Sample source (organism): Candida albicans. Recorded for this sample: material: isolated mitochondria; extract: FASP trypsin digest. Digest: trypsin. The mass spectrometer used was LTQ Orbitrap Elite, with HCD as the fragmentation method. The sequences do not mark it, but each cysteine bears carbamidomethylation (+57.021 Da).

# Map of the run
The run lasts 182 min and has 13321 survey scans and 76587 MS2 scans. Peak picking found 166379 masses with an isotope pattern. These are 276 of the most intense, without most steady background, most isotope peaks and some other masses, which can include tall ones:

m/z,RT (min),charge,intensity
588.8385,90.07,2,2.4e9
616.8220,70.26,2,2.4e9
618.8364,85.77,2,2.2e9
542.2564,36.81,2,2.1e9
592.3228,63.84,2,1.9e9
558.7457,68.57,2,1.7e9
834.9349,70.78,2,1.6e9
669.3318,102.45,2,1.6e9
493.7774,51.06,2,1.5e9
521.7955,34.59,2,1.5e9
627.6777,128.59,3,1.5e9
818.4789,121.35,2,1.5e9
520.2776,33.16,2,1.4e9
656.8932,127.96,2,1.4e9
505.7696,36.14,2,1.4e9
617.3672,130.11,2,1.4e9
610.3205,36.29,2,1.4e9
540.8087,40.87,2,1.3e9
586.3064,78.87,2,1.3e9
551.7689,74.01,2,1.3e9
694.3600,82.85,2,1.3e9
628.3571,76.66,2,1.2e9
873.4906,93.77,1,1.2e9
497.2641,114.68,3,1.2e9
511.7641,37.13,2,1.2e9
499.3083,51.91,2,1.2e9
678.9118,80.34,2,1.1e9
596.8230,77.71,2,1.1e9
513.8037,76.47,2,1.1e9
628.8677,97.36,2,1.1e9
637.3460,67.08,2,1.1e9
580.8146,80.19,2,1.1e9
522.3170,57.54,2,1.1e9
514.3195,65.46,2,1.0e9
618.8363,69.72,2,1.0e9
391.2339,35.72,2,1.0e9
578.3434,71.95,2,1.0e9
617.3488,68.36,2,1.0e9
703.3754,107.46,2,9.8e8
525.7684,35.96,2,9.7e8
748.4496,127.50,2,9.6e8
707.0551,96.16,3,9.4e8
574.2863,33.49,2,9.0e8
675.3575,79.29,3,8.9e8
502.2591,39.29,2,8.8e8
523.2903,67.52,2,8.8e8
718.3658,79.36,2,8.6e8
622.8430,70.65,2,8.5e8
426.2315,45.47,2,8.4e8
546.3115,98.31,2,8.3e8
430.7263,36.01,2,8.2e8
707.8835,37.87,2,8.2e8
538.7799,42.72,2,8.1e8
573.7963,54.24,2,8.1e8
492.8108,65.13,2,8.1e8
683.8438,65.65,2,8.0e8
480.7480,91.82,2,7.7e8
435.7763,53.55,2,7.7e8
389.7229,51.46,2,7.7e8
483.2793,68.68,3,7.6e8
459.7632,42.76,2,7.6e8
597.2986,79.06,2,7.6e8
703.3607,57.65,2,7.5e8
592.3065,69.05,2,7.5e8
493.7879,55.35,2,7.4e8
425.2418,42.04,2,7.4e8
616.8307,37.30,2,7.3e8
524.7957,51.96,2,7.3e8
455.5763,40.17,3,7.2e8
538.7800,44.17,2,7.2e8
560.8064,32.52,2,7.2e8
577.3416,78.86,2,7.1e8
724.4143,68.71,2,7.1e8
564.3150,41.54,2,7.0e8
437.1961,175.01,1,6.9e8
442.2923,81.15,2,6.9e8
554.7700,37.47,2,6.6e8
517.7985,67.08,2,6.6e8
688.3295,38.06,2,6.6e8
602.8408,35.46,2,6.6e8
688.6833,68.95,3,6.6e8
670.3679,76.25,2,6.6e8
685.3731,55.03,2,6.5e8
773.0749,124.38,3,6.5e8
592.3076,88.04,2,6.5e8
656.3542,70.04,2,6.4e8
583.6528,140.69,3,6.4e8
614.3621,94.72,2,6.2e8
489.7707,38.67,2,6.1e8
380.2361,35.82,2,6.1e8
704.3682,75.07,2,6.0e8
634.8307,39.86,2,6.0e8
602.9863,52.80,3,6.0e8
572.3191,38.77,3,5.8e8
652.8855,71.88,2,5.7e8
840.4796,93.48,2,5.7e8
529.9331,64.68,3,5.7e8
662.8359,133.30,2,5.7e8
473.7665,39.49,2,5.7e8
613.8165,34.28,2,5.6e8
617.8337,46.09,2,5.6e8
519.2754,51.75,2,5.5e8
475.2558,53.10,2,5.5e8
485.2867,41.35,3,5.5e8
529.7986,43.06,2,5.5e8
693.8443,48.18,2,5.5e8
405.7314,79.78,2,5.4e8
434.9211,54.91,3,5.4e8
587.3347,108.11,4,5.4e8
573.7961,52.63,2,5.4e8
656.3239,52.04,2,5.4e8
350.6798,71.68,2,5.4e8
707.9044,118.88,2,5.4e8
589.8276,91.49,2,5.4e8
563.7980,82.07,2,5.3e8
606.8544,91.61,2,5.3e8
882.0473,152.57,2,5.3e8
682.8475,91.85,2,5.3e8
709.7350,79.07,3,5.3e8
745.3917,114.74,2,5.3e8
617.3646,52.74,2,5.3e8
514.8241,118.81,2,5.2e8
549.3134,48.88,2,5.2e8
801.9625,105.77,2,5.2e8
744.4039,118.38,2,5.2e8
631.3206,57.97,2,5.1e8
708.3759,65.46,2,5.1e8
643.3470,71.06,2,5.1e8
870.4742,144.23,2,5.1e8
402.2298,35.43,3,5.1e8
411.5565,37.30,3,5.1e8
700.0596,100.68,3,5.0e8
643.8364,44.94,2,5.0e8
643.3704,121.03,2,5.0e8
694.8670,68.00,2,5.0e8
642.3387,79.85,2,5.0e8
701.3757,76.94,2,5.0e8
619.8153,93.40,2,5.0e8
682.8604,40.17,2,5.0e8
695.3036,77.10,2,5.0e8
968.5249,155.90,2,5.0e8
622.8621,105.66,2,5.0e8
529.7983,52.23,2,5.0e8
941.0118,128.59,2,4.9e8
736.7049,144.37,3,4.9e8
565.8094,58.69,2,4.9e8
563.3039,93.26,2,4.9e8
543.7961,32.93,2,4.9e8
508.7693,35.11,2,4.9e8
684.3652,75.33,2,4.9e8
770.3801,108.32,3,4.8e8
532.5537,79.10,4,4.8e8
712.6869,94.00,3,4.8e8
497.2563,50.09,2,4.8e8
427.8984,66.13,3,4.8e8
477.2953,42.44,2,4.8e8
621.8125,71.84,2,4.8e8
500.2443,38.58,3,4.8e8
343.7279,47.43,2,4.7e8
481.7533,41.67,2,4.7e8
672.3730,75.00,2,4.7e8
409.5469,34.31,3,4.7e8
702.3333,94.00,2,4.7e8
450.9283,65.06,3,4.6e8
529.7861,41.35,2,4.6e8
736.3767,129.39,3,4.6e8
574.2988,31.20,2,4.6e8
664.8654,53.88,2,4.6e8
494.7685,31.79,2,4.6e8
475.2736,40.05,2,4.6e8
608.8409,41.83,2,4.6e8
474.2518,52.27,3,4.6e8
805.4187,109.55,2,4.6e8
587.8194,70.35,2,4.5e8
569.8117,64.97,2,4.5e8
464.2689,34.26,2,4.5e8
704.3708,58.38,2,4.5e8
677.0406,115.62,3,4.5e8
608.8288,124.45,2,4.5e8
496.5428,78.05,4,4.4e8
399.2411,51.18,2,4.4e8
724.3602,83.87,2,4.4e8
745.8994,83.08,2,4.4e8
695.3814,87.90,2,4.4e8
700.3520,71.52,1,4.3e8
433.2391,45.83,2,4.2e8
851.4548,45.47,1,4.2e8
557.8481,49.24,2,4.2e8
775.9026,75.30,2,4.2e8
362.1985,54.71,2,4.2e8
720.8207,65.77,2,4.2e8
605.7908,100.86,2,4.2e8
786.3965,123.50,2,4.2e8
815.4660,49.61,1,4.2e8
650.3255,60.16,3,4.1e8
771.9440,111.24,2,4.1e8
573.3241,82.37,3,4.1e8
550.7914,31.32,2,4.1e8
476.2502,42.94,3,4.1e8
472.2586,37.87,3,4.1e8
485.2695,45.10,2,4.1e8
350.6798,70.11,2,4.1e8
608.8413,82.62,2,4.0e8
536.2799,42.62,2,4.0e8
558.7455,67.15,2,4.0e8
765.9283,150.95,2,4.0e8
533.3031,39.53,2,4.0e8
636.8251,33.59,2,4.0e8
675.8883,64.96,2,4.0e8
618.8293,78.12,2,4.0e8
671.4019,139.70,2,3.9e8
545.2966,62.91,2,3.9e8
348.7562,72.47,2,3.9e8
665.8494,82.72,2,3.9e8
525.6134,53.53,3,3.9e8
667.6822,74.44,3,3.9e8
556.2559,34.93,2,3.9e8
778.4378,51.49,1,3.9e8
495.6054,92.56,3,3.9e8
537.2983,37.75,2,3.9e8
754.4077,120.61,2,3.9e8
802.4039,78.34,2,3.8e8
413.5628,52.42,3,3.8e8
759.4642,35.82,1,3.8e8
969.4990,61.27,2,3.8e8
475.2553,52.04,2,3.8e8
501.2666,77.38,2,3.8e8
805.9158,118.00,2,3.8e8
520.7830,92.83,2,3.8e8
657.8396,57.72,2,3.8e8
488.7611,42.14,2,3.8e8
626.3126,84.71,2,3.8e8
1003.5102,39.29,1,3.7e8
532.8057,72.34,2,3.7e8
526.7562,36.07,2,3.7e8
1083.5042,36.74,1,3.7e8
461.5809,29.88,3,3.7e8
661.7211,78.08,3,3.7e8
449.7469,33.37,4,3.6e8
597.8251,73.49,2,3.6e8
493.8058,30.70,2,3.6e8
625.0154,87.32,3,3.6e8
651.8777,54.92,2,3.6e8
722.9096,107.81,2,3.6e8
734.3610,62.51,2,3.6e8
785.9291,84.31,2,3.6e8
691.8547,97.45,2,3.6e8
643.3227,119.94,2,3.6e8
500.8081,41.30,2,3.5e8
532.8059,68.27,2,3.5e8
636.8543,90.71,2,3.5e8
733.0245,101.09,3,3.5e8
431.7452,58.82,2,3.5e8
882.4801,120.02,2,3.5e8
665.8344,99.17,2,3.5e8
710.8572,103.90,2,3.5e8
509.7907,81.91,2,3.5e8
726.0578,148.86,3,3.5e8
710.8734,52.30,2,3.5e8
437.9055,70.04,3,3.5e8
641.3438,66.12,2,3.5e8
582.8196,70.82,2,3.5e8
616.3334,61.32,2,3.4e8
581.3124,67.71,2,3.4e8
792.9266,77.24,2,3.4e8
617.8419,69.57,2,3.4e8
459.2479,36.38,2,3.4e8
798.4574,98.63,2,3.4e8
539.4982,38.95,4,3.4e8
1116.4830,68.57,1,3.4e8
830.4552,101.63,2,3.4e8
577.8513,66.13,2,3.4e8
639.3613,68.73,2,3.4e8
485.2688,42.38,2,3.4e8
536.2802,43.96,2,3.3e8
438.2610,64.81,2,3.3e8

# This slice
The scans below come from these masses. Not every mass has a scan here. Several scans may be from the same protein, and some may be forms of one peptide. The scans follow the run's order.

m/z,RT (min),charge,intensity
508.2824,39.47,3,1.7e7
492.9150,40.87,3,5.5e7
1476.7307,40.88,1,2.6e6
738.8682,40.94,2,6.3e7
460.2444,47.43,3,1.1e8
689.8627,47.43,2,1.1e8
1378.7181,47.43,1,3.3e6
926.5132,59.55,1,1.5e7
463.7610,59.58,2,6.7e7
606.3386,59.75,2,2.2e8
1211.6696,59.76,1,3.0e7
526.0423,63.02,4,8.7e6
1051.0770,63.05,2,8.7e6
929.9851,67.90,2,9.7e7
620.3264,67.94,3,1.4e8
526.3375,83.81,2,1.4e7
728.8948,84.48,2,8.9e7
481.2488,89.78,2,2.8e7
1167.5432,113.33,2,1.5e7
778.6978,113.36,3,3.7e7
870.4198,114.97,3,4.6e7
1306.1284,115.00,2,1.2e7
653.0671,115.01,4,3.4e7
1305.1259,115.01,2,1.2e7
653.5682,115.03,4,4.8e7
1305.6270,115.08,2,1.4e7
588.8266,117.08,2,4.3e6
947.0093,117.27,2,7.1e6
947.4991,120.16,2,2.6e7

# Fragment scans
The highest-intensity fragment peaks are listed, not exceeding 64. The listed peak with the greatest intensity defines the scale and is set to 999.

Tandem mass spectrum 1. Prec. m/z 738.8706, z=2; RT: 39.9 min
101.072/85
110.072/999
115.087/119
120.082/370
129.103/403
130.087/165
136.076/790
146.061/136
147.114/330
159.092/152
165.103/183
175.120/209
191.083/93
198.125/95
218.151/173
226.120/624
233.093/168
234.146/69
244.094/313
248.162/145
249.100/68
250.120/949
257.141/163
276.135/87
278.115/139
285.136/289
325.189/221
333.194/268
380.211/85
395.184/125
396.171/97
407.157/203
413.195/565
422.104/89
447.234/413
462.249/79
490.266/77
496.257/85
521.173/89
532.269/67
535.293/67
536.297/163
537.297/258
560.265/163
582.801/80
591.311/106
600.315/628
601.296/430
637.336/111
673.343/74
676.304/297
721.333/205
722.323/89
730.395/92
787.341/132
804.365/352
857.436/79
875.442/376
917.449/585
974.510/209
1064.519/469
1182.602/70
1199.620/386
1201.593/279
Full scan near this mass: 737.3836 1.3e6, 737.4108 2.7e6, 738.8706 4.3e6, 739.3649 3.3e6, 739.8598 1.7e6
Sequence: NYPQVHTFNQTK
Confidence in the match: firm, 99%
Protein: NADH-ubiquinone oxidoreductase subunit NUO2 (NUO2, Q5AEI1)
Ion assignments: {"immonium Q": 101.072, "immonium H": 110.072, "immonium F": 120.082, "y1-H2O": 129.103, "y1-NH3": 130.087, "immonium Y": 136.076, "y1": 147.114, "PQ-CO internal": 198.125, "PQ internal": 226.120, "y2": 248.162, "a2": 250.120, "b2": 278.115, "PQV internal": 325.189, "PQVH internal": 462.249, "y4": 490.266, "y10-H2O^2": 591.311, "y10^2": 600.315, "y5": 637.336, "b6-NH3": 722.323, "y7-H2O": 857.436, "y7": 875.442, "y8": 974.510, "y10-NH3": 1182.602, "y10": 1199.620}
Probable co-eluting peptide: FQHFIQGGDTGNR/2 at m/z 738.86, with y1 175.120, b2 276.135, b3 413.195, y4 447.234, b4 560.265, y7 676.304, y8 804.365, y9 917.449, y10 1064.519

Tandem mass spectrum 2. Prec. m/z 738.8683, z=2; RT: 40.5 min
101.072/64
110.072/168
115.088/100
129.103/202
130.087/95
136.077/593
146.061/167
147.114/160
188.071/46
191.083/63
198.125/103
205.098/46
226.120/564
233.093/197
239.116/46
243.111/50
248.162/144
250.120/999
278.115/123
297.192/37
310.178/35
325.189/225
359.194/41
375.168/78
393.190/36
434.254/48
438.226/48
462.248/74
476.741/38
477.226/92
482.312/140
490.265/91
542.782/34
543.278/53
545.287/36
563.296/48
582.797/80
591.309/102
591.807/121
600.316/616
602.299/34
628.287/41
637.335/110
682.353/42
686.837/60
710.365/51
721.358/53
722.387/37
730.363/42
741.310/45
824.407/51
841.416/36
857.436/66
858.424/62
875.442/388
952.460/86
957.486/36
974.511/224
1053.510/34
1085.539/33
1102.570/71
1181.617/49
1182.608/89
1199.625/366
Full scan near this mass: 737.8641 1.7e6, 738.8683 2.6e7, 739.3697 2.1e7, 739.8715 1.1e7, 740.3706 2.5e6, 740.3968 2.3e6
The same precursor as scan 1. Shared peaks include scan 1's y1, y2, y4, y5, y7, y8, y10 and y10^2.
Sequence: NYPQVHTFNQTK
Confidence in the match: firm, 99%
Protein: NADH-ubiquinone oxidoreductase subunit NUO2 (NUO2, Q5AEI1)
Ion assignments: {"immonium Q": 101.072, "immonium H": 110.072, "y1-H2O": 129.103, "y1-NH3": 130.087, "immonium Y": 136.077, "y1": 147.114, "PQ-CO internal": 198.125, "PQ internal": 226.120, "HT internal": 239.116, "NQ internal": 243.111, "y2": 248.162, "a2": 250.120, "b2": 278.115, "PQV internal": 325.189, "y3-NH3": 359.194, "b3": 375.168, "y7^2": 438.226, "PQVH internal": 462.248, "y4": 490.265, "y9-H2O^2": 542.782, "y9-NH3^2": 543.278, "PQVHT internal": 563.296, "y10-H2O^2": 591.309, "y10-NH3^2": 591.807, "y10^2": 600.316, "b5": 602.299, "y5": 637.335, "PQVHTF internal": 710.365, "y6-NH3": 721.358, "prec-NH3^2": 730.363, "y7-H2O": 857.436, "y7": 875.442, "y8-NH3": 957.486, "y8": 974.511, "y9-NH3": 1085.539, "y9": 1102.570, "y10-H2O": 1181.617, "y10-NH3": 1182.608, "y10": 1199.625}

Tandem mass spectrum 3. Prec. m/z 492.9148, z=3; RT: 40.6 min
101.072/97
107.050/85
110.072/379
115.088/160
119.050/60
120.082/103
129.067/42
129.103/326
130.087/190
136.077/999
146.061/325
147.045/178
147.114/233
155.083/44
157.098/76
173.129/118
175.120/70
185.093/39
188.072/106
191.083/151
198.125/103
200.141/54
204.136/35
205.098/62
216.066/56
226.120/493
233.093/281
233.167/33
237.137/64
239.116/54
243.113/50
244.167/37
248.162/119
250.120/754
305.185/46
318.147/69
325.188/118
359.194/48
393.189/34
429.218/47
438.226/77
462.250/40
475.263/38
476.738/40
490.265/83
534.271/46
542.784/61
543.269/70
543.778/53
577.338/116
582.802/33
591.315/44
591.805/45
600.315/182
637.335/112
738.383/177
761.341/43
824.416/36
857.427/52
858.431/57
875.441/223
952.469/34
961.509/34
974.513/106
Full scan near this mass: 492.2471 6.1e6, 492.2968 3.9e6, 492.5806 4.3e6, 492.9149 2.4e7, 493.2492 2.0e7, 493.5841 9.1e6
The same neutral mass as scan 2, at another charge and at about the same time. Shared peaks include that scan's y1, y2, y4, y5, y7, y7^2, y8 and y10^2.
Sequence: NYPQVHTFNQTK
Confidence in the match: firm, 99%
Protein: NADH-ubiquinone oxidoreductase subunit NUO2 (NUO2, Q5AEI1)
Ion assignments: {"immonium Q": 101.072, "immonium H": 110.072, "immonium F": 120.082, "y1-H2O": 129.103, "y1-NH3": 130.087, "immonium Y": 136.077, "y1": 147.114, "PQ-CO internal": 198.125, "PQ internal": 226.120, "VH internal": 237.137, "HT internal": 239.116, "y2": 248.162, "a2": 250.120, "PQV internal": 325.188, "y3-NH3": 359.194, "y7-H2O^2": 429.218, "y7^2": 438.226, "PQVH internal": 462.250, "y4": 490.265, "y9-H2O^2": 542.784, "y10-H2O^2": 591.315, "y10-NH3^2": 591.805, "y10^2": 600.315, "y5": 637.335, "y6": 738.383, "y7-H2O": 857.427, "y7": 875.441, "y8": 974.513}

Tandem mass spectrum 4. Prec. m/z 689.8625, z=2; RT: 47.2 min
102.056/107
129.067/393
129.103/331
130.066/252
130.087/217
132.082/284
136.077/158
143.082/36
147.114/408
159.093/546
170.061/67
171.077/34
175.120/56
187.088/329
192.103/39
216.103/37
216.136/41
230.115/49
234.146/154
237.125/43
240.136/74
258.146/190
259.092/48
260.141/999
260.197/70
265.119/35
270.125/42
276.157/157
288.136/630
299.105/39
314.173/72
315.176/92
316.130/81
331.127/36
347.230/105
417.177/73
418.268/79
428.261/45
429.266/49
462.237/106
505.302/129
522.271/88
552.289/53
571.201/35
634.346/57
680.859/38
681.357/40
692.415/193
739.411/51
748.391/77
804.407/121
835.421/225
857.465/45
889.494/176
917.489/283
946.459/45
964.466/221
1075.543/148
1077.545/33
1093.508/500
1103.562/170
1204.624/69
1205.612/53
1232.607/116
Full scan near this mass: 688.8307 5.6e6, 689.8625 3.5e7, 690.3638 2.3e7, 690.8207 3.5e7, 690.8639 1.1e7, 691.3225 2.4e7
Sequence: YTTRPQGIWEK
Confidence in the match: firm, 99%
Protein: NADH-ubiquinone oxidoreductase subunit NUO2 (NUO2, Q5AEI1)
Ion assignments: {"immonium E": 102.056, "y1-H2O": 129.103, "y1-NH3": 130.087, "immonium Y": 136.077, "y1": 147.114, "immonium W": 159.093, "a2": 237.125, "y2-H2O": 258.146, "b2": 265.119, "y2": 276.157, "y3": 462.237, "b4": 522.271, "b9^2": 552.289, "prec-H2O^2": 680.859, "prec-NH3^2": 681.357, "b7": 804.407, "y7": 857.465, "a8": 889.494, "b8": 917.489, "b9": 1103.562, "a10": 1204.624, "b10": 1232.607}
Probable co-eluting peptide: TWEESNESALSK/2 at m/z 690.82, with y2 234.146, b2 288.136, y3 347.230, b3 417.177, y4 418.268, y5 505.302, y6 634.346, y7 748.391, y8 835.421, y9 964.466, y10 1093.508

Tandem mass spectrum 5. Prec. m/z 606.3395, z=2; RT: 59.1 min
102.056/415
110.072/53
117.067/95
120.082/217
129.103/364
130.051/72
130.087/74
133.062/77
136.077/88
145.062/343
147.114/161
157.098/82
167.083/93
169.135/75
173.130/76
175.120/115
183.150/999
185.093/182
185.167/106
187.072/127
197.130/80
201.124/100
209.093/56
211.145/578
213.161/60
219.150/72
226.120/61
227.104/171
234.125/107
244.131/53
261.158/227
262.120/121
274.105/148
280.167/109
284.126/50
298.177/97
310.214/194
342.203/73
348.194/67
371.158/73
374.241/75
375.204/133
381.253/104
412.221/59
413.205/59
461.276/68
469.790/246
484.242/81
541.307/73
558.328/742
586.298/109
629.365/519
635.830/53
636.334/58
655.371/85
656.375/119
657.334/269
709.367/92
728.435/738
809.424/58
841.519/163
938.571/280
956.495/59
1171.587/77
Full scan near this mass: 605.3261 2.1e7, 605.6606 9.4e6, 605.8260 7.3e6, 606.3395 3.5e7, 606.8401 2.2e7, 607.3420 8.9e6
Sequence: SGEPIVAPSLNK
Confidence in the match: firm, 99%
Protein: NADH-ubiquinone oxidoreductase subunit NUO2 (NUO2, Q5AEI1)
Ion assignments: {"immonium E": 102.056, "a2": 117.067, "y1-H2O": 129.103, "y1-NH3": 130.087, "b2": 145.062, "y1": 147.114, "y2-NH3": 244.131, "y2": 261.158, "b3": 274.105, "PSL-H2O internal": 280.167, "GEP internal": 284.126, "PSL internal": 298.177, "PIV internal": 310.214, "b4": 371.158, "y3": 374.241, "PIVA internal": 381.253, "PSLN internal": 412.221, "y4": 461.276, "y9^2": 469.790, "b5": 484.242, "y5": 558.328, "y6": 629.365, "b7-H2O": 636.334, "y7": 728.435, "y8": 841.519, "y9": 938.571}

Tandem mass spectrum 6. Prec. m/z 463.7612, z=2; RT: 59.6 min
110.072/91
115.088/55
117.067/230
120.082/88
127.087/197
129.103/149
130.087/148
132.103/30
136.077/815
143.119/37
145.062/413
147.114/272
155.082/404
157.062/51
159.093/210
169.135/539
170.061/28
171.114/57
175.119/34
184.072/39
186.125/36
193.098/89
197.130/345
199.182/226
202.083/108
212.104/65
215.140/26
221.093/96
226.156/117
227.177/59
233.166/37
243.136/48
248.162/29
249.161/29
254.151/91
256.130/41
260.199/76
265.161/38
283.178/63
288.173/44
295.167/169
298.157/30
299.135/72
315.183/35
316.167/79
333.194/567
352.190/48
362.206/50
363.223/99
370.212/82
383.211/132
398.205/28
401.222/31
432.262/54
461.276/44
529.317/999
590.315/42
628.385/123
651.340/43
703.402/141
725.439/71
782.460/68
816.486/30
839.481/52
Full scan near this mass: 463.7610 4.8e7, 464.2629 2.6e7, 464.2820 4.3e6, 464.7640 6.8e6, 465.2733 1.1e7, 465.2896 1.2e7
Sequence: SGGPVPVWK
Confidence in the match: firm, 99%
Protein: NADH-ubiquinone oxidoreductase subunit NUO2 (NUO2, Q5AEI1)
Ion assignments: {"a2": 117.067, "GP-CO internal": 127.087, "y1-H2O": 129.103, "y1-NH3": 130.087, "b2": 145.062, "y1": 147.114, "GP internal": 155.082, "immonium W": 159.093, "PV-CO internal": 169.135, "b3-H2O": 184.072, "PV internal": 197.130, "b3": 202.083, "GGP internal": 212.104, "GPV internal": 254.151, "y4^2": 265.161, "b4": 299.135, "y2-H2O": 315.183, "y2-NH3": 316.167, "y2": 333.194, "y6^2": 363.223, "a5": 370.212, "PVW internal": 383.211, "b5": 398.205, "y3": 432.262, "y4": 529.317, "y5": 628.385, "y6": 725.439, "y7": 782.460, "y8": 839.481}

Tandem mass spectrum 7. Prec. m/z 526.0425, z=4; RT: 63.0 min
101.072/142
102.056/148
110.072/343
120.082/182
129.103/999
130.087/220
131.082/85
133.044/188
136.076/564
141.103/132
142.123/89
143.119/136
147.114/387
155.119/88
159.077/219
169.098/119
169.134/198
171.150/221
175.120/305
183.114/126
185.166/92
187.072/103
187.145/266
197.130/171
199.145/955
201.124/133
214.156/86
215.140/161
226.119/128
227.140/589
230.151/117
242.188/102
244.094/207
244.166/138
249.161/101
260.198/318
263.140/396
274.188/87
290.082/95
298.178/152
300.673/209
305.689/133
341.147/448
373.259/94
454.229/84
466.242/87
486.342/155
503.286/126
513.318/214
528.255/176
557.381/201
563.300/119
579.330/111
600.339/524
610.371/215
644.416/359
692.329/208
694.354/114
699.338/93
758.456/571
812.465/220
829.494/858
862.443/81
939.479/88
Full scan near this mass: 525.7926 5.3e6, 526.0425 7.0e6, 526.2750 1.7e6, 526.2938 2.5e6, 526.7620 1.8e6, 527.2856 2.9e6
Sequence: IKEAQNYKDPVTIPAGDIK with an M+1 precursor
Confidence in the match: good, 90%
Protein: NADH-ubiquinone oxidoreductase subunit NUO2 (NUO2, Q5AEI1)
Ion assignments: {"immonium Q": 101.072, "immonium E": 102.056, "y1-H2O": 129.103, "y1-NH3": 130.087, "immonium Y": 136.076, "y1": 147.114, "b2": 242.188, "y2": 260.198, "y6^2": 300.673, "y5": 503.286, "y6": 600.339}

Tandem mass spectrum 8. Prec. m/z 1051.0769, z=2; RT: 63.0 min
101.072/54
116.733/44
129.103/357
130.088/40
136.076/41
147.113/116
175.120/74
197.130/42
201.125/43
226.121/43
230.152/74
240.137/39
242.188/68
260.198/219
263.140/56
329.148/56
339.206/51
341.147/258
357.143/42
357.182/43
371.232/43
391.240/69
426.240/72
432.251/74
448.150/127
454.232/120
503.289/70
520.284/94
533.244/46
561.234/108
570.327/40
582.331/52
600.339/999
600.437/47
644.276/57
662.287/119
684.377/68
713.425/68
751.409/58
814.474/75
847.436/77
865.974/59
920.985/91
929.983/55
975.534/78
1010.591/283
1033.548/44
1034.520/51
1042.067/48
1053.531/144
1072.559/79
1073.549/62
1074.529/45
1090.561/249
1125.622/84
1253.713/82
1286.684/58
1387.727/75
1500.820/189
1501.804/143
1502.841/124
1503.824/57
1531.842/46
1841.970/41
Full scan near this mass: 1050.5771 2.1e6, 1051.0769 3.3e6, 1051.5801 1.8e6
Sequence: IKEAQNYKDPVTIPAGDIK with an M+1 precursor
Confidence in the match: firm, 99%
Protein: NADH-ubiquinone oxidoreductase subunit NUO2 (NUO2, Q5AEI1)
Ion assignments: {"immonium Q": 101.072, "y1-H2O": 129.103, "y1-NH3": 130.088, "immonium Y": 136.076, "y1": 147.113, "PV internal": 197.130, "VT internal": 201.125, "PAG internal": 226.121, "b2": 242.188, "y2": 260.198, "EAQ internal": 329.148, "IPAG internal": 339.206, "PAGD internal": 341.147, "AGDI internal": 357.182, "b3": 371.232, "y4": 432.251, "PAGDI internal": 454.232, "y5": 503.289, "b5": 570.327, "y6-H2O": 582.331, "y6": 600.339, "b6": 684.377, "y7": 713.425, "y8": 814.474, "b7": 847.436, "b17^2": 920.985, "y17^2": 929.983, "b8": 975.534, "y10": 1010.591, "prec-NH3^2": 1042.067, "b9-H2O": 1072.559, "b9": 1090.561, "y11": 1125.622, "y12": 1253.713, "b11": 1286.684, "b12": 1387.727, "b13": 1500.820}

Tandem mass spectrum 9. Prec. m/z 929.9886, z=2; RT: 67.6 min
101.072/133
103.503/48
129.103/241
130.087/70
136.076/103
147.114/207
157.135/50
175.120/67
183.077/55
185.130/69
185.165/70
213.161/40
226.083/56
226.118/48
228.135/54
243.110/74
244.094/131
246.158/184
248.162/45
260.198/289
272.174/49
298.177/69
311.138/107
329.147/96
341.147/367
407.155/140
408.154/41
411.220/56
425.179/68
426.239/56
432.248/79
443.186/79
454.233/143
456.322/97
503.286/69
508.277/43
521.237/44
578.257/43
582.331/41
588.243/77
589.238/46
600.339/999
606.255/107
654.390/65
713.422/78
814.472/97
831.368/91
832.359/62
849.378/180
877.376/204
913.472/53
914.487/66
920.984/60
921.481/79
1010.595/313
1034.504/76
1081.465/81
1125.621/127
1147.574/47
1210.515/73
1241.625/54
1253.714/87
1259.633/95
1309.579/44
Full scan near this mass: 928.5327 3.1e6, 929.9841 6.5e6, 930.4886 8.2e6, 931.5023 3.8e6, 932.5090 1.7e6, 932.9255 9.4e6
Sequence: EAQNYKDPVTIPAGDIK
Confidence in the match: firm, 99%
Protein: NADH-ubiquinone oxidoreductase subunit NUO2 (NUO2, Q5AEI1)
Ion assignments: {"immonium Q": 101.072, "y1-H2O": 129.103, "y1-NH3": 130.087, "immonium Y": 136.076, "y1": 147.114, "b2-H2O": 183.077, "PAG internal": 226.118, "QN internal": 243.110, "AGD internal": 244.094, "y2": 260.198, "PVT internal": 298.177, "b3-H2O": 311.138, "b3": 329.147, "PAGD internal": 341.147, "b4-H2O": 425.179, "y4": 432.248, "b4": 443.186, "PAGDI internal": 454.233, "y5": 503.286, "NYKD internal": 521.237, "a5": 578.257, "y6-H2O": 582.331, "b5-H2O": 588.243, "y6": 600.339, "b5": 606.255, "y7": 713.422, "y8": 814.472, "b7-H2O": 831.368, "b7-NH3": 832.359, "b7": 849.378, "prec-H2O^2": 920.984, "prec-NH3^2": 921.481, "y10": 1010.595, "y11": 1125.621, "b11-H2O": 1241.625, "y12": 1253.714, "b11": 1259.633}

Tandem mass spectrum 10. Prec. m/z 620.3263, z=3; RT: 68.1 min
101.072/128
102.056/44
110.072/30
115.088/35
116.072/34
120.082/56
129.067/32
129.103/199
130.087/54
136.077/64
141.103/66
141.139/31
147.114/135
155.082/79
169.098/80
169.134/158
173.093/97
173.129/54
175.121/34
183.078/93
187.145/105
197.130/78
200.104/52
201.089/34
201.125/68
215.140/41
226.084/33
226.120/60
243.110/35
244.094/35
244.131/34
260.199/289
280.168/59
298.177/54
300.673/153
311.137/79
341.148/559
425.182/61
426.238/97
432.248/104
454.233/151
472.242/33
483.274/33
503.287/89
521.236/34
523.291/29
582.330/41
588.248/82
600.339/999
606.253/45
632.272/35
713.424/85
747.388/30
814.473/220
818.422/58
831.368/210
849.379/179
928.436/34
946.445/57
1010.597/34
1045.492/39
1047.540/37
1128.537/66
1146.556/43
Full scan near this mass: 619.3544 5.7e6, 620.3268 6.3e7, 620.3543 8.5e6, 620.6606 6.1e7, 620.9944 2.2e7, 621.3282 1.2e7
Same neutral mass as scan 9, at another charge and at about the same time. The peaks in common include scan 9's y1, y2, y4, y5, y6, y7, y8 and y10.
Sequence: EAQNYKDPVTIPAGDIK
Confidence in the match: firm, 99%
Protein: NADH-ubiquinone oxidoreductase subunit NUO2 (NUO2, Q5AEI1)
Ion assignments: {"immonium Q": 101.072, "a1": 102.056, "AG internal": 129.067, "y1-H2O": 129.103, "y1-NH3": 130.087, "immonium Y": 136.077, "PA-CO internal": 141.103, "y1": 147.114, "PA internal": 169.098, "PV-CO internal": 169.134, "a2": 173.093, "VT-CO internal": 173.129, "b2-H2O": 183.078, "TI-CO internal": 187.145, "PV internal": 197.130, "AQ internal": 200.104, "b2": 201.089, "VT internal": 201.125, "TI internal": 215.140, "PAG internal": 226.120, "QN internal": 243.110, "AGD internal": 244.094, "KD internal": 244.131, "y2": 260.199, "PVT-H2O internal": 280.168, "PVT internal": 298.177, "y6^2": 300.673, "b3-H2O": 311.137, "PAGD internal": 341.148, "b4-H2O": 425.182, "y4": 432.248, "PAGDI internal": 454.233, "y5": 503.287, "NYKD internal": 521.236, "y6-H2O": 582.330, "b5-H2O": 588.248, "y6": 600.339, "b5": 606.253, "y7": 713.424, "y8": 814.473, "b7-H2O": 831.368, "b7": 849.379, "y10": 1010.597, "b9": 1045.492, "b10-H2O": 1128.537, "b10": 1146.556}

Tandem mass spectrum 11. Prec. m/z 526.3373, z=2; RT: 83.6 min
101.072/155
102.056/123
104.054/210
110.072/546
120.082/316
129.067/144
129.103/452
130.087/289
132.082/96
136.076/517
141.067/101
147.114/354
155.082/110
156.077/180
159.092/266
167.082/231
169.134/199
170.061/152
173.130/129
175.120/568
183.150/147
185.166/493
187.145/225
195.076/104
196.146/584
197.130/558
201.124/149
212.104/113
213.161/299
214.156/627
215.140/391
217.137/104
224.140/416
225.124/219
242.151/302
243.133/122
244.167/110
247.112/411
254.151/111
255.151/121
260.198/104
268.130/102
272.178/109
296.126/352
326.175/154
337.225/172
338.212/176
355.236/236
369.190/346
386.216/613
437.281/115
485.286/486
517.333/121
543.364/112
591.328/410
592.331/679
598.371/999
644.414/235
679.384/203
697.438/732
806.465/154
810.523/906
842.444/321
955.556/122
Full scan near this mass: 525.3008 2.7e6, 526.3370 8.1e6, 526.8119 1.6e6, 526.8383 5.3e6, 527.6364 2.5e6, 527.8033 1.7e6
Sequence: QLLVLVPNR
Confidence in the match: firm, 99%
Protein: NADH-ubiquinone oxidoreductase subunit NUO2 (NUO2, Q5AEI1)
Ion assignments: {"a1": 101.072, "y1": 175.120, "a2": 214.156, "b2-H2O": 224.140, "b2-NH3": 225.124, "b2": 242.151, "b3-H2O": 337.225, "b3-NH3": 338.212, "b3": 355.236, "y3-NH3": 369.190, "y3": 386.216, "b4-NH3": 437.281, "y4": 485.286, "prec-H2O^2": 517.333, "y5": 598.371, "y6": 697.438, "y7": 810.523}

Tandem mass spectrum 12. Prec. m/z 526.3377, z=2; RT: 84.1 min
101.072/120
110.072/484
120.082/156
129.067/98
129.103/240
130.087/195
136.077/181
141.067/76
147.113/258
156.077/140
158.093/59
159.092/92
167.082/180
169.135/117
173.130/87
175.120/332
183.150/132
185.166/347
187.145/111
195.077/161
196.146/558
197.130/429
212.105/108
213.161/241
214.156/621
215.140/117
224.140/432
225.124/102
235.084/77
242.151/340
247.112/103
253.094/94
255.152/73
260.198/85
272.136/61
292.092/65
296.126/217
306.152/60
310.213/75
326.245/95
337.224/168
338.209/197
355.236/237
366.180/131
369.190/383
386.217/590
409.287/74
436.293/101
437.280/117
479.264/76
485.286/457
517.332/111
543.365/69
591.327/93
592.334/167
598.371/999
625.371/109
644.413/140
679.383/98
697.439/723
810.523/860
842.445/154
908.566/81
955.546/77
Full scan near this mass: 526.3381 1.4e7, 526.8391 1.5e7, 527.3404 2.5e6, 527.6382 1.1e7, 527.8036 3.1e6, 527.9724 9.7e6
The same precursor as scan 11. The peaks in common include scan 11's b2, b3, y1, y3, y4, y5, y6 and y7.
Sequence: QLLVLVPNR
Confidence in the match: firm, 99%
Protein: NADH-ubiquinone oxidoreductase subunit NUO2 (NUO2, Q5AEI1)
Ion assignments: {"a1": 101.072, "y1-NH3": 158.093, "VP-CO internal": 169.135, "y1": 175.120, "LV-CO internal": 185.166, "VP internal": 197.130, "PN internal": 212.105, "LV internal": 213.161, "a2": 214.156, "b2-H2O": 224.140, "b2-NH3": 225.124, "b2": 242.151, "y2-NH3": 272.136, "LVP internal": 310.213, "LLV internal": 326.245, "b3-H2O": 337.224, "b3-NH3": 338.209, "b3": 355.236, "y3-NH3": 369.190, "y3": 386.217, "b4-H2O": 436.293, "b4-NH3": 437.280, "y4": 485.286, "prec-H2O^2": 517.332, "y5": 598.371, "y6": 697.439, "y7": 810.523}

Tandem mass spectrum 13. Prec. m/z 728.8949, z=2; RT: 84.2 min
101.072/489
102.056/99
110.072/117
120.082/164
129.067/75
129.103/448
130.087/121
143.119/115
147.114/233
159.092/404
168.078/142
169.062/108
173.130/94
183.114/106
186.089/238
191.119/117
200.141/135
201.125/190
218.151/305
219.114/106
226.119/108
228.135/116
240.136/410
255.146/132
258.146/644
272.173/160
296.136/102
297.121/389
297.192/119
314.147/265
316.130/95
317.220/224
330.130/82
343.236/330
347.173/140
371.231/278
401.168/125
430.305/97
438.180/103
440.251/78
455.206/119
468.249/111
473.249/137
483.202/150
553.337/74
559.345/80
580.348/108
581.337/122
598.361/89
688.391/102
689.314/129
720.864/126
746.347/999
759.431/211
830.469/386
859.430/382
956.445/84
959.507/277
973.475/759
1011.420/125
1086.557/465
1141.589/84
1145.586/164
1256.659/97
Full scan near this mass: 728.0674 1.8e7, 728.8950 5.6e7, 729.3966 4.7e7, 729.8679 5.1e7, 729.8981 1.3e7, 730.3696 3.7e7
Sequence: ISGLLNLGSESNPR
Confidence in the match: firm, 99%
Protein: NADH-ubiquinone oxidoreductase subunit NUO2 (NUO2, Q5AEI1)
Ion assignments: {"immonium E": 102.056, "a2": 173.130, "b2-H2O": 183.114, "LN-CO internal": 200.141, "b2": 201.125, "LN internal": 228.135, "b3-H2O": 240.136, "y2-NH3": 255.146, "b3": 258.146, "y2": 272.173, "a4": 343.236, "b4": 371.231, "y4": 473.249, "b6-H2O": 580.348, "b6-NH3": 581.337, "b6": 598.361, "y7": 746.347, "y8": 859.430, "y9-NH3": 956.445, "y9": 973.475, "y10": 1086.557, "y12": 1256.659}
Probable co-eluting peptide: QGQWEAAEEIVAK/2 at m/z 729.87, with y1 147.114, b2 186.089, y2 218.151, b3 314.147, y3 317.220, y4 430.305, y5 559.345, y6 688.391, y7 759.431, y8 830.469, y9 959.507, y10 1145.586

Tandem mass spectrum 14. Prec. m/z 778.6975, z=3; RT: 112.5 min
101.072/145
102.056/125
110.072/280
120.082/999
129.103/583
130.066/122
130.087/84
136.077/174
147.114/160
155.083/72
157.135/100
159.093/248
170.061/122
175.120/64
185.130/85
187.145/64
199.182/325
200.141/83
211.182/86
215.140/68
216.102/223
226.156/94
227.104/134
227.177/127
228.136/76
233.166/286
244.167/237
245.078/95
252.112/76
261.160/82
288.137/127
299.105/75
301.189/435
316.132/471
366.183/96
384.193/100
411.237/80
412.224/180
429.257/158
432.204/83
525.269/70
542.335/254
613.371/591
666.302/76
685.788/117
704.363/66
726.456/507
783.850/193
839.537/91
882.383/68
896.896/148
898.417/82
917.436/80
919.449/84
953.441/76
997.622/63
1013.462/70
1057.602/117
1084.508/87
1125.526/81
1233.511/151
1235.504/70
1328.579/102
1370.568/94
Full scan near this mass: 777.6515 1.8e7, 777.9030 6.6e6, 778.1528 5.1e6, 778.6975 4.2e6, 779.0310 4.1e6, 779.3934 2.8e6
Sequence: WEILPEPVHGMYSEAYPCR
Confidence in the match: firm, 99%
Protein: NADH-ubiquinone oxidoreductase subunit NUO2 (NUO2, Q5AEI1)
Ion assignments: {"immonium E": 102.056, "immonium H": 110.072, "immonium Y": 136.077, "immonium W": 159.093, "y1": 175.120, "a2": 288.137, "b2": 316.132, "y3": 432.204, "y5": 666.302, "y11^2": 685.788, "y13^2": 783.850, "y7": 882.383, "y15^2": 896.896, "y16^2": 953.441, "y10": 1233.511, "y11": 1370.568}

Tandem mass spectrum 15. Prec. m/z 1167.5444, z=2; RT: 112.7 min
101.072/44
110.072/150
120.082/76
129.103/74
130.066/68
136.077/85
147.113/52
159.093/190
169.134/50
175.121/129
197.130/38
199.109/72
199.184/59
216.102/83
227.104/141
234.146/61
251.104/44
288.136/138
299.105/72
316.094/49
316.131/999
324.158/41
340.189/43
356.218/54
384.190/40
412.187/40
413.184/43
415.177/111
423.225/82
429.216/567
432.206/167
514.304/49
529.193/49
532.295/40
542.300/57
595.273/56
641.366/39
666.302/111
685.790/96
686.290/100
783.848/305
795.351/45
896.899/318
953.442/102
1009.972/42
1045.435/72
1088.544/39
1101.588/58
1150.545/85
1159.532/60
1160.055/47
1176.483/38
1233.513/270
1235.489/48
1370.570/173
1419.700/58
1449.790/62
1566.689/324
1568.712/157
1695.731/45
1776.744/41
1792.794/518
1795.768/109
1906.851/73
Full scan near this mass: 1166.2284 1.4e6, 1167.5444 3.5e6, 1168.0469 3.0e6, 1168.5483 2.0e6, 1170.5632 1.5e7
Same neutral mass as scan 14, at another charge and at about the same time. Shared peaks include scan 14's y3, y5, y10, y11, y11^2, y13^2, y15^2 and y16^2.
Sequence: WEILPEPVHGMYSEAYPCR
Confidence in the match: firm, 99%
Protein: NADH-ubiquinone oxidoreductase subunit NUO2 (NUO2, Q5AEI1)
Ion assignments: {"immonium H": 110.072, "immonium Y": 136.077, "immonium W": 159.093, "PV-CO internal": 169.134, "y1": 175.121, "PV internal": 197.130, "PE-CO internal": 199.109, "PE internal": 227.104, "YS internal": 251.104, "a2": 288.136, "b2": 316.131, "PEP internal": 324.158, "LPE internal": 340.189, "EIL internal": 356.218, "y3-NH3": 415.177, "PEPV internal": 423.225, "b3": 429.216, "y3": 432.206, "a4": 514.304, "b4": 542.300, "y4": 595.273, "y5": 666.302, "y11^2": 685.790, "y11^2 iso1": 686.290, "y13^2": 783.848, "y6": 795.351, "y15^2": 896.899, "y16^2": 953.442, "y17^2": 1009.972, "y8": 1045.435, "b9": 1101.588, "y9": 1176.483, "y10": 1233.513, "y11": 1370.570, "y13": 1566.689, "y14": 1695.731, "y15": 1792.794}

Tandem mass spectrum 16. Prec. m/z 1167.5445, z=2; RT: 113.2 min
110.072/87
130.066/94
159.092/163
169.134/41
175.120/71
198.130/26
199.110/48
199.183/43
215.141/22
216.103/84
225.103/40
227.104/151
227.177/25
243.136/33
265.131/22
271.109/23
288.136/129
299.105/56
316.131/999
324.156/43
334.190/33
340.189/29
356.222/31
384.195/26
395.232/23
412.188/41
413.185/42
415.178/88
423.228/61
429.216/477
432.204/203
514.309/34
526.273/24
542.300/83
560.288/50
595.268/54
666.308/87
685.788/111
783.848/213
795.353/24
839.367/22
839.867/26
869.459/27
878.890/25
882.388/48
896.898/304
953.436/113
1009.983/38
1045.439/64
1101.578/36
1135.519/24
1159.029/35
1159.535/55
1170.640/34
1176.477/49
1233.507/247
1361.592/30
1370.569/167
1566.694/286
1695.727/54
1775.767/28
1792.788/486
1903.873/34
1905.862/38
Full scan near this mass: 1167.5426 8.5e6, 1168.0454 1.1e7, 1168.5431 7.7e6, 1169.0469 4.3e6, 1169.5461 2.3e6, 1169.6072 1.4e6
The same precursor as scan 15. Shared peaks include scan 15's y11^2, y13, y13^2, y14, y15, y15^2, y16^2 and y17^2.
Sequence: WEILPEPVHGMYSEAYPCR
Confidence in the match: firm, 99%
Protein: NADH-ubiquinone oxidoreductase subunit NUO2 (NUO2, Q5AEI1)
Ion assignments: {"immonium H": 110.072, "immonium W": 159.092, "y1": 175.120, "PE-CO internal": 199.110, "IL-CO internal": 199.183, "EI-CO internal": 215.141, "PE internal": 227.104, "IL internal": 227.177, "EI internal": 243.136, "a2": 288.136, "b2": 316.131, "PEP internal": 324.156, "PVH internal": 334.190, "LPE internal": 340.189, "EIL internal": 356.222, "y3-NH3": 415.178, "PEPV internal": 423.228, "b3": 429.216, "y3": 432.204, "a4": 514.309, "b4": 542.300, "PEPVH internal": 560.288, "y4": 595.268, "y5": 666.308, "y11^2": 685.788, "y13^2": 783.848, "y6": 795.353, "y14-H2O^2": 839.367, "y14-H2O^2 iso1": 839.867, "y7": 882.388, "y15^2": 896.898, "y16^2": 953.436, "y17^2": 1009.983, "y8": 1045.439, "b9": 1101.578, "prec-NH3^2": 1159.029, "prec-NH3^2 iso1": 1159.535, "y9": 1176.477, "y10": 1233.507, "y11": 1370.569, "y13": 1566.694, "y14": 1695.727, "y15-NH3": 1775.767, "y15": 1792.788, "y16": 1905.862}

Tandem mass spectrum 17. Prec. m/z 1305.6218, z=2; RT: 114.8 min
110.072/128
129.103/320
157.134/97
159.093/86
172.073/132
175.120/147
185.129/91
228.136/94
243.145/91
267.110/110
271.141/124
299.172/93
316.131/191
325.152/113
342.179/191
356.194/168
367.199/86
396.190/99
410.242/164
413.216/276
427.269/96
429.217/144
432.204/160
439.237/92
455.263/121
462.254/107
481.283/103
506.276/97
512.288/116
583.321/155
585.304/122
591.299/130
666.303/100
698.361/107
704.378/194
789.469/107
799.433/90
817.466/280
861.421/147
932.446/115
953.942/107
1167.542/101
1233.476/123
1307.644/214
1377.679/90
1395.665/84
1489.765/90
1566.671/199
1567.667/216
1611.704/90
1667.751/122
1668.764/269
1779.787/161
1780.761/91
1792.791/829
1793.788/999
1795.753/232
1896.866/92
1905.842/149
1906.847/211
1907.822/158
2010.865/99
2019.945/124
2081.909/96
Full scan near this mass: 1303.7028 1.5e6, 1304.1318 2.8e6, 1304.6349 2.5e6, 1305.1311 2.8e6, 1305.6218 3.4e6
Sequence: FKWEILPEPVHGMYSEAYPCR with an M+1 precursor
Confidence in the match: good, 90%
Protein: NADH-ubiquinone oxidoreductase subunit NUO2 (NUO2, Q5AEI1)
Ion assignments: {"immonium H": 110.072, "immonium W": 159.093, "y1": 175.120, "WEI internal": 429.217, "y3": 432.204, "b3": 462.254, "b4": 591.299, "y5": 666.303, "b5": 704.378, "a6": 789.469, "b6": 817.466, "y19^2": 1167.542, "y13": 1566.671, "y13 iso1": 1567.667, "y15": 1792.791, "y15 iso1": 1793.788, "y16": 1905.842, "y16 iso1": 1906.847}

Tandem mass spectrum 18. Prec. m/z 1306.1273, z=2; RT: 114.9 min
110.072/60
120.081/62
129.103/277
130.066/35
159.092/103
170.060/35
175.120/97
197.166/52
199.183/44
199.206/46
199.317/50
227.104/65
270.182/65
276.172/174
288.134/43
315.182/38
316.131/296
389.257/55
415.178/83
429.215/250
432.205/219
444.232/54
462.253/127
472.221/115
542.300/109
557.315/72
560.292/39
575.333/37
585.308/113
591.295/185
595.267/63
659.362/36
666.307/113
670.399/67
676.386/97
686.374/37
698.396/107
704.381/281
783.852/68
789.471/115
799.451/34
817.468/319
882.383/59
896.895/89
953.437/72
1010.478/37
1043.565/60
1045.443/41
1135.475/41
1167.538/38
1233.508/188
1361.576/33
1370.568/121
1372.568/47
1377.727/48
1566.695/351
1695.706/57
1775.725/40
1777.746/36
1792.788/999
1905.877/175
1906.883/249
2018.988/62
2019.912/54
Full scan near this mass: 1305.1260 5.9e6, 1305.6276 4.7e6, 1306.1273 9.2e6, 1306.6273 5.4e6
Sequence: FKWEILPEPVHGMYSEAYPCR with an M+2 precursor
Confidence in the match: firm, 99%
Protein: NADH-ubiquinone oxidoreductase subunit NUO2 (NUO2, Q5AEI1)
Ion assignments: {"immonium H": 110.072, "immonium F": 120.081, "immonium W": 159.092, "y1": 175.120, "PE internal": 227.104, "b2": 276.172, "WE-CO internal": 288.134, "KW internal": 315.182, "WE internal": 316.131, "y3-NH3": 415.178, "WEI internal": 429.215, "y3": 432.205, "b3": 462.253, "WEIL internal": 542.300, "KWEI internal": 557.315, "b4": 591.295, "y4": 595.267, "y5": 666.307, "a5": 676.386, "b5-H2O": 686.374, "b5": 704.381, "y13^2": 783.852, "a6": 789.471, "b6-H2O": 799.451, "b6": 817.468, "y7": 882.383, "y15^2": 896.895, "y16^2": 953.437, "b8": 1043.565, "y8": 1045.443, "y19^2": 1167.538, "y10": 1233.508, "y11": 1370.568, "y13": 1566.695, "y15": 1792.788, "y16": 1905.877, "y16 iso1": 1906.883}

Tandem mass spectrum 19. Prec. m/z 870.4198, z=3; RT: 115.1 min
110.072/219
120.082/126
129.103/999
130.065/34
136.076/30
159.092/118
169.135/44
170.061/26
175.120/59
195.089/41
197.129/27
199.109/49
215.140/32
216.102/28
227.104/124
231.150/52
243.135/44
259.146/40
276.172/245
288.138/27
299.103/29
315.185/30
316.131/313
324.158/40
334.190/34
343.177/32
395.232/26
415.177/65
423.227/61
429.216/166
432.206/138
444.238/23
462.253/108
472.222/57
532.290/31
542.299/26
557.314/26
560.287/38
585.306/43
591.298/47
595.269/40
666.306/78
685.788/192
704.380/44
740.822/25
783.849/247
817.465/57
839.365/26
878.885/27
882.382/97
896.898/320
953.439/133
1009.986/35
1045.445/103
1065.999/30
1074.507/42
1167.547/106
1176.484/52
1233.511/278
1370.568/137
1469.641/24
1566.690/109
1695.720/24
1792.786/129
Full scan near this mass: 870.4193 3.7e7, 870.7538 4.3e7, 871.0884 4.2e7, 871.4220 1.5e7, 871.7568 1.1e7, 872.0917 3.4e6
Compared with scan 16, this peptide measures about 275.16 Da heavier. Shared peaks include that scan's y11^2, y13, y13^2, y14, y15, y15^2, y16^2 and y17^2. Shifted by that mass: scan 16's b2 to 591.298 (b4 here), b3 to 704.380 (b5 here), b4 to 817.465 (b6 here).
Sequence: FKWEILPEPVHGMYSEAYPCR
Confidence in the match: firm, 99%
Protein: NADH-ubiquinone oxidoreductase subunit NUO2 (NUO2, Q5AEI1)
Ion assignments: {"immonium H": 110.072, "immonium F": 120.082, "immonium Y": 136.076, "immonium W": 159.092, "PV-CO internal": 169.135, "y1": 175.120, "HG internal": 195.089, "PV internal": 197.129, "PE-CO internal": 199.109, "EI-CO internal": 215.140, "PE internal": 227.104, "EI internal": 243.135, "b2-NH3": 259.146, "b2": 276.172, "WE-CO internal": 288.138, "KW internal": 315.185, "WE internal": 316.131, "PEP internal": 324.158, "PVH internal": 334.190, "y3-NH3": 415.177, "PEPV internal": 423.227, "WEI internal": 429.216, "y3": 432.206, "b3-H2O": 444.238, "b3": 462.253, "WEIL internal": 542.299, "KWEI internal": 557.314, "PEPVH internal": 560.287, "b4": 591.298, "y4": 595.269, "y5": 666.306, "y11^2": 685.788, "b5": 704.380, "y13^2": 783.849, "b6": 817.465, "y14-H2O^2": 839.365, "y7": 882.382, "y15^2": 896.898, "y16^2": 953.439, "y17^2": 1009.986, "y8": 1045.445, "y18-NH3^2": 1065.999, "y18^2": 1074.507, "y19^2": 1167.547, "y9": 1176.484, "y10": 1233.511, "y11": 1370.568, "y12": 1469.641, "y13": 1566.690, "y14": 1695.720, "y15": 1792.786}

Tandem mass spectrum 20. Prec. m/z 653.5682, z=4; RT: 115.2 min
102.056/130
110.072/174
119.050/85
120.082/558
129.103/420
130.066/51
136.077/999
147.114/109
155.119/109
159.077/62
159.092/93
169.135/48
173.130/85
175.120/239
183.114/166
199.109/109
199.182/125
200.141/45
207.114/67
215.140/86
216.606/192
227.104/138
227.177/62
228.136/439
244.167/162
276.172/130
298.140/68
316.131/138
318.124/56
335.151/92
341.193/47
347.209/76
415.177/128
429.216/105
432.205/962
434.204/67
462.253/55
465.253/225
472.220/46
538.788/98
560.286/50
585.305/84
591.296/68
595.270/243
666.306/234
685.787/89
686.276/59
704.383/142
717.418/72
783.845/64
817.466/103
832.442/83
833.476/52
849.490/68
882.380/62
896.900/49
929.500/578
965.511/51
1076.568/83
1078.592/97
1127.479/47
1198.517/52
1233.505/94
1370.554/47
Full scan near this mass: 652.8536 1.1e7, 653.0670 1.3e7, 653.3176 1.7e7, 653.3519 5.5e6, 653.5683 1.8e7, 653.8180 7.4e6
Sequence: FKWEILPEPVHGMYSEAYPCR with an M+2 precursor
Confidence in the match: firm, 99%
Protein: NADH-ubiquinone oxidoreductase subunit NUO2 (NUO2, Q5AEI1)
Ion assignments: {"immonium E": 102.056, "immonium H": 110.072, "immonium F": 120.082, "immonium Y": 136.077, "immonium W": 159.092, "y1": 175.120, "PE-CO internal": 199.109, "IL-CO internal": 199.182, "y3^2": 216.606, "PE internal": 227.104, "IL internal": 227.177, "b2": 276.172, "y4^2": 298.140, "WE internal": 316.131, "y2-NH3": 318.124, "y2": 335.151, "y3-NH3": 415.177, "WEI internal": 429.216, "y3": 432.205, "b3": 462.253, "PEPVH internal": 560.286, "b4": 591.296, "y4": 595.270, "y5": 666.306, "y11^2": 685.787, "b5": 704.383, "y13^2": 783.845, "b6": 817.466, "y7": 882.380, "y15^2": 896.900, "y10": 1233.505}

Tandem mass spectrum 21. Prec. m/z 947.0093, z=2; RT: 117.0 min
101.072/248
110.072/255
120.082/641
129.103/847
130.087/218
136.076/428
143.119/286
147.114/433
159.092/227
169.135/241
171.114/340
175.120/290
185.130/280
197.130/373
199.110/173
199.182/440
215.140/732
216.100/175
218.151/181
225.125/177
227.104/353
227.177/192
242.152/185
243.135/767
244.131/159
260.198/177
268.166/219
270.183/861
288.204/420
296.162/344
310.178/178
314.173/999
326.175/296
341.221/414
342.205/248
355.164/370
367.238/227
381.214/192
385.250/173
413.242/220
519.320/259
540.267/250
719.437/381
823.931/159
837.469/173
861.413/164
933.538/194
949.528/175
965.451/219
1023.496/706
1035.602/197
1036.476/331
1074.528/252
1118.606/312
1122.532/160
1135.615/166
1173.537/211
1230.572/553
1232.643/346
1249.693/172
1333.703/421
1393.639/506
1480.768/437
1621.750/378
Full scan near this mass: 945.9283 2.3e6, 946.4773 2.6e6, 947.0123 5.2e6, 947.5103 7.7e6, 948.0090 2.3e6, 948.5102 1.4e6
Sequence: ELAVFTNGQDVSLASTLK
Confidence in the match: firm, 99%
Protein: NADH-ubiquinone oxidoreductase subunit NUO2 (NUO2, Q5AEI1)
Ion assignments: {"immonium Q": 101.072, "immonium F": 120.082, "y1-H2O": 129.103, "y1-NH3": 130.087, "y1": 147.114, "a2": 215.140, "b2-H2O": 225.125, "b2": 243.135, "y2": 260.198, "b3-H2O": 296.162, "b3": 314.173, "a4": 385.250, "b4": 413.242, "y5": 519.320, "y7": 719.437, "y9": 933.538, "y11": 1118.606, "y12": 1232.643, "y13": 1333.703, "y14": 1480.768}

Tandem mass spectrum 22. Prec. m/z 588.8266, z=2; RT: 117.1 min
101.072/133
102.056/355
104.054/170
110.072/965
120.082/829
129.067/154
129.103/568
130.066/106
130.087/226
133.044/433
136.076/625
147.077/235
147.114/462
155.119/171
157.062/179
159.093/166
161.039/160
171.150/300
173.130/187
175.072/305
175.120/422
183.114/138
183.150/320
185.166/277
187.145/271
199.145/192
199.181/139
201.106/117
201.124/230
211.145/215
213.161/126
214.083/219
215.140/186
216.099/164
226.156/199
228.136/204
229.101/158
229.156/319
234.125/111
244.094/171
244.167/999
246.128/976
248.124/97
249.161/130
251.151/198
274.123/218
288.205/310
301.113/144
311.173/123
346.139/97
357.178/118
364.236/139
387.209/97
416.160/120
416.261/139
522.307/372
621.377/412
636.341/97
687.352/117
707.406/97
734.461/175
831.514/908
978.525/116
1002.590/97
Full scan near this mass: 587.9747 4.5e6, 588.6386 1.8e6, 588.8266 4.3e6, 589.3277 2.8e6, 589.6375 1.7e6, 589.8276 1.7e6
Sequence: SSGNPLVSLFR
Confidence in the match: firm, 99%
Protein: NADH-ubiquinone oxidoreductase subunit NUO2 (NUO2, Q5AEI1)
Ion assignments: {"immonium F": 120.082, "a2": 147.077, "b2-H2O": 157.062, "b2": 175.072, "y1": 175.120, "b3-H2O": 214.083, "b4": 346.139, "y7^2": 416.261, "y4": 522.307, "y5": 621.377, "y6": 734.461, "y7": 831.514}

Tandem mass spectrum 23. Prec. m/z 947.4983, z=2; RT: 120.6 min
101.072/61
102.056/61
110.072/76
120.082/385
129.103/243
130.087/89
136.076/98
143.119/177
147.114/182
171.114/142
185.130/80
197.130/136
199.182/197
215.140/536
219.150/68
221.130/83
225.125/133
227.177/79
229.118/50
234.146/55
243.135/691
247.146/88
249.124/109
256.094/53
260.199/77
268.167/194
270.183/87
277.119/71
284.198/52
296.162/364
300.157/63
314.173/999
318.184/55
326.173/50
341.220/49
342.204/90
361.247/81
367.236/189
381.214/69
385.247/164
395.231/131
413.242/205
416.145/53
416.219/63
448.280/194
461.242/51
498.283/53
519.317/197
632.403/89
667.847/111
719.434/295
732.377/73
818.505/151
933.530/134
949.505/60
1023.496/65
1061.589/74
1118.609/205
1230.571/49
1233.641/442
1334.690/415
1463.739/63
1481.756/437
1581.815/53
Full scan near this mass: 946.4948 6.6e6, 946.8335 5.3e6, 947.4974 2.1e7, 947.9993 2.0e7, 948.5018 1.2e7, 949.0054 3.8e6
Against scan 21, the neutral mass is about 0.98 Da heavier. Shared peaks include scan 21's b3, b4, y1, y2, y5, y7, y9 and y11. Moved by the same mass: scan 21's y12 to 1233.641, y13 to 1334.690, y14 to 1481.756.
Sequence: ELAVFTN[Deamidated]GQDVSLASTLK
Confidence in the match: firm, 99%
Protein: NADH-ubiquinone oxidoreductase subunit NUO2 (NUO2, Q5AEI1)
Ion assignments: {"immonium Q": 101.072, "a1": 102.056, "immonium F": 120.082, "y1-H2O": 129.103, "y1-NH3": 130.087, "AV-CO internal": 143.119, "y1": 147.114, "AV internal": 171.114, "LA internal": 185.130, "a2": 215.140, "VF-CO internal": 219.150, "FT-CO internal": 221.130, "b2-H2O": 225.125, "b2": 243.135, "VF internal": 247.146, "FT internal": 249.124, "y2": 260.199, "LAV internal": 284.198, "b3-H2O": 296.162, "b3": 314.173, "AVF internal": 318.184, "y3": 361.247, "a4": 385.247, "b4-H2O": 395.231, "b4": 413.242, "N[Deamidated]GQD internal": 416.145, "y4": 448.280, "y5": 519.317, "y6": 632.403, "y13^2": 667.847, "y7": 719.434, "y14-H2O^2": 732.377, "y8": 818.505, "y9": 933.530, "y10": 1061.589, "y11": 1118.609, "y12": 1233.641, "y13": 1334.690, "y14-H2O": 1463.739, "y14": 1481.756}

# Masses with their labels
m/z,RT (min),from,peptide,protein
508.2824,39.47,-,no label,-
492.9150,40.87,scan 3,NYPQVHTFNQTK,NUO2
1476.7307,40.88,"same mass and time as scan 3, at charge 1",NYPQVHTFNQTK,NUO2
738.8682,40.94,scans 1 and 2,NYPQVHTFNQTK,NUO2
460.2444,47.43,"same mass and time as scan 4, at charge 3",YTTRPQGIWEK,NUO2
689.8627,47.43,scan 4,YTTRPQGIWEK,NUO2
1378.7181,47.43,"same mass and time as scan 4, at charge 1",YTTRPQGIWEK,NUO2
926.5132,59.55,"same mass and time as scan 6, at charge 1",SGGPVPVWK,NUO2
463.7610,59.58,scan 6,SGGPVPVWK,NUO2
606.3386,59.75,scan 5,SGEPIVAPSLNK,NUO2
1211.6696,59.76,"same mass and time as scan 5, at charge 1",SGEPIVAPSLNK,NUO2
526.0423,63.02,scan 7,IKEAQNYKDPVTIPAGDIK with an M+1 precursor,NUO2
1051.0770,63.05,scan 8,IKEAQNYKDPVTIPAGDIK with an M+1 precursor,NUO2
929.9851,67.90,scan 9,EAQNYKDPVTIPAGDIK,NUO2
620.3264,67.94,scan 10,EAQNYKDPVTIPAGDIK,NUO2
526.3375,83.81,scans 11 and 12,QLLVLVPNR,NUO2
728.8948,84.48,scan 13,ISGLLNLGSESNPR,NUO2
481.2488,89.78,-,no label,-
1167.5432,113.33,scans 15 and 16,WEILPEPVHGMYSEAYPCR,NUO2
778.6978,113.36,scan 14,WEILPEPVHGMYSEAYPCR,NUO2
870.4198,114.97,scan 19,FKWEILPEPVHGMYSEAYPCR,NUO2
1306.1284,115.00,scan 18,FKWEILPEPVHGMYSEAYPCR with an M+2 precursor,NUO2
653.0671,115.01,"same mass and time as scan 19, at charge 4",FKWEILPEPVHGMYSEAYPCR,NUO2
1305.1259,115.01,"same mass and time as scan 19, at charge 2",FKWEILPEPVHGMYSEAYPCR,NUO2
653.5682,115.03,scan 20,FKWEILPEPVHGMYSEAYPCR with an M+2 precursor,NUO2
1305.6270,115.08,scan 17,FKWEILPEPVHGMYSEAYPCR with an M+1 precursor,NUO2
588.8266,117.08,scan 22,SSGNPLVSLFR,NUO2
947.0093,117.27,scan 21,ELAVFTNGQDVSLASTLK,NUO2
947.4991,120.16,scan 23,ELAVFTN[Deamidated]GQDVSLASTLK,NUO2

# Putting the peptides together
- Scans 1, 2, 3, 4, 5, 6, 7, 8, 9, 10, 11, 12, 13, 14, 15, 16, 17, 18, 19, 20, 21, 22 and 23: 12 peptides of NADH-ubiquinone oxidoreductase subunit NUO2 (NUO2, Q5AEI1). These scans cover residues 2-10, 12-22, 25-44, 52-70, 82-107, 117-134 and 149-181 of its 194 residues.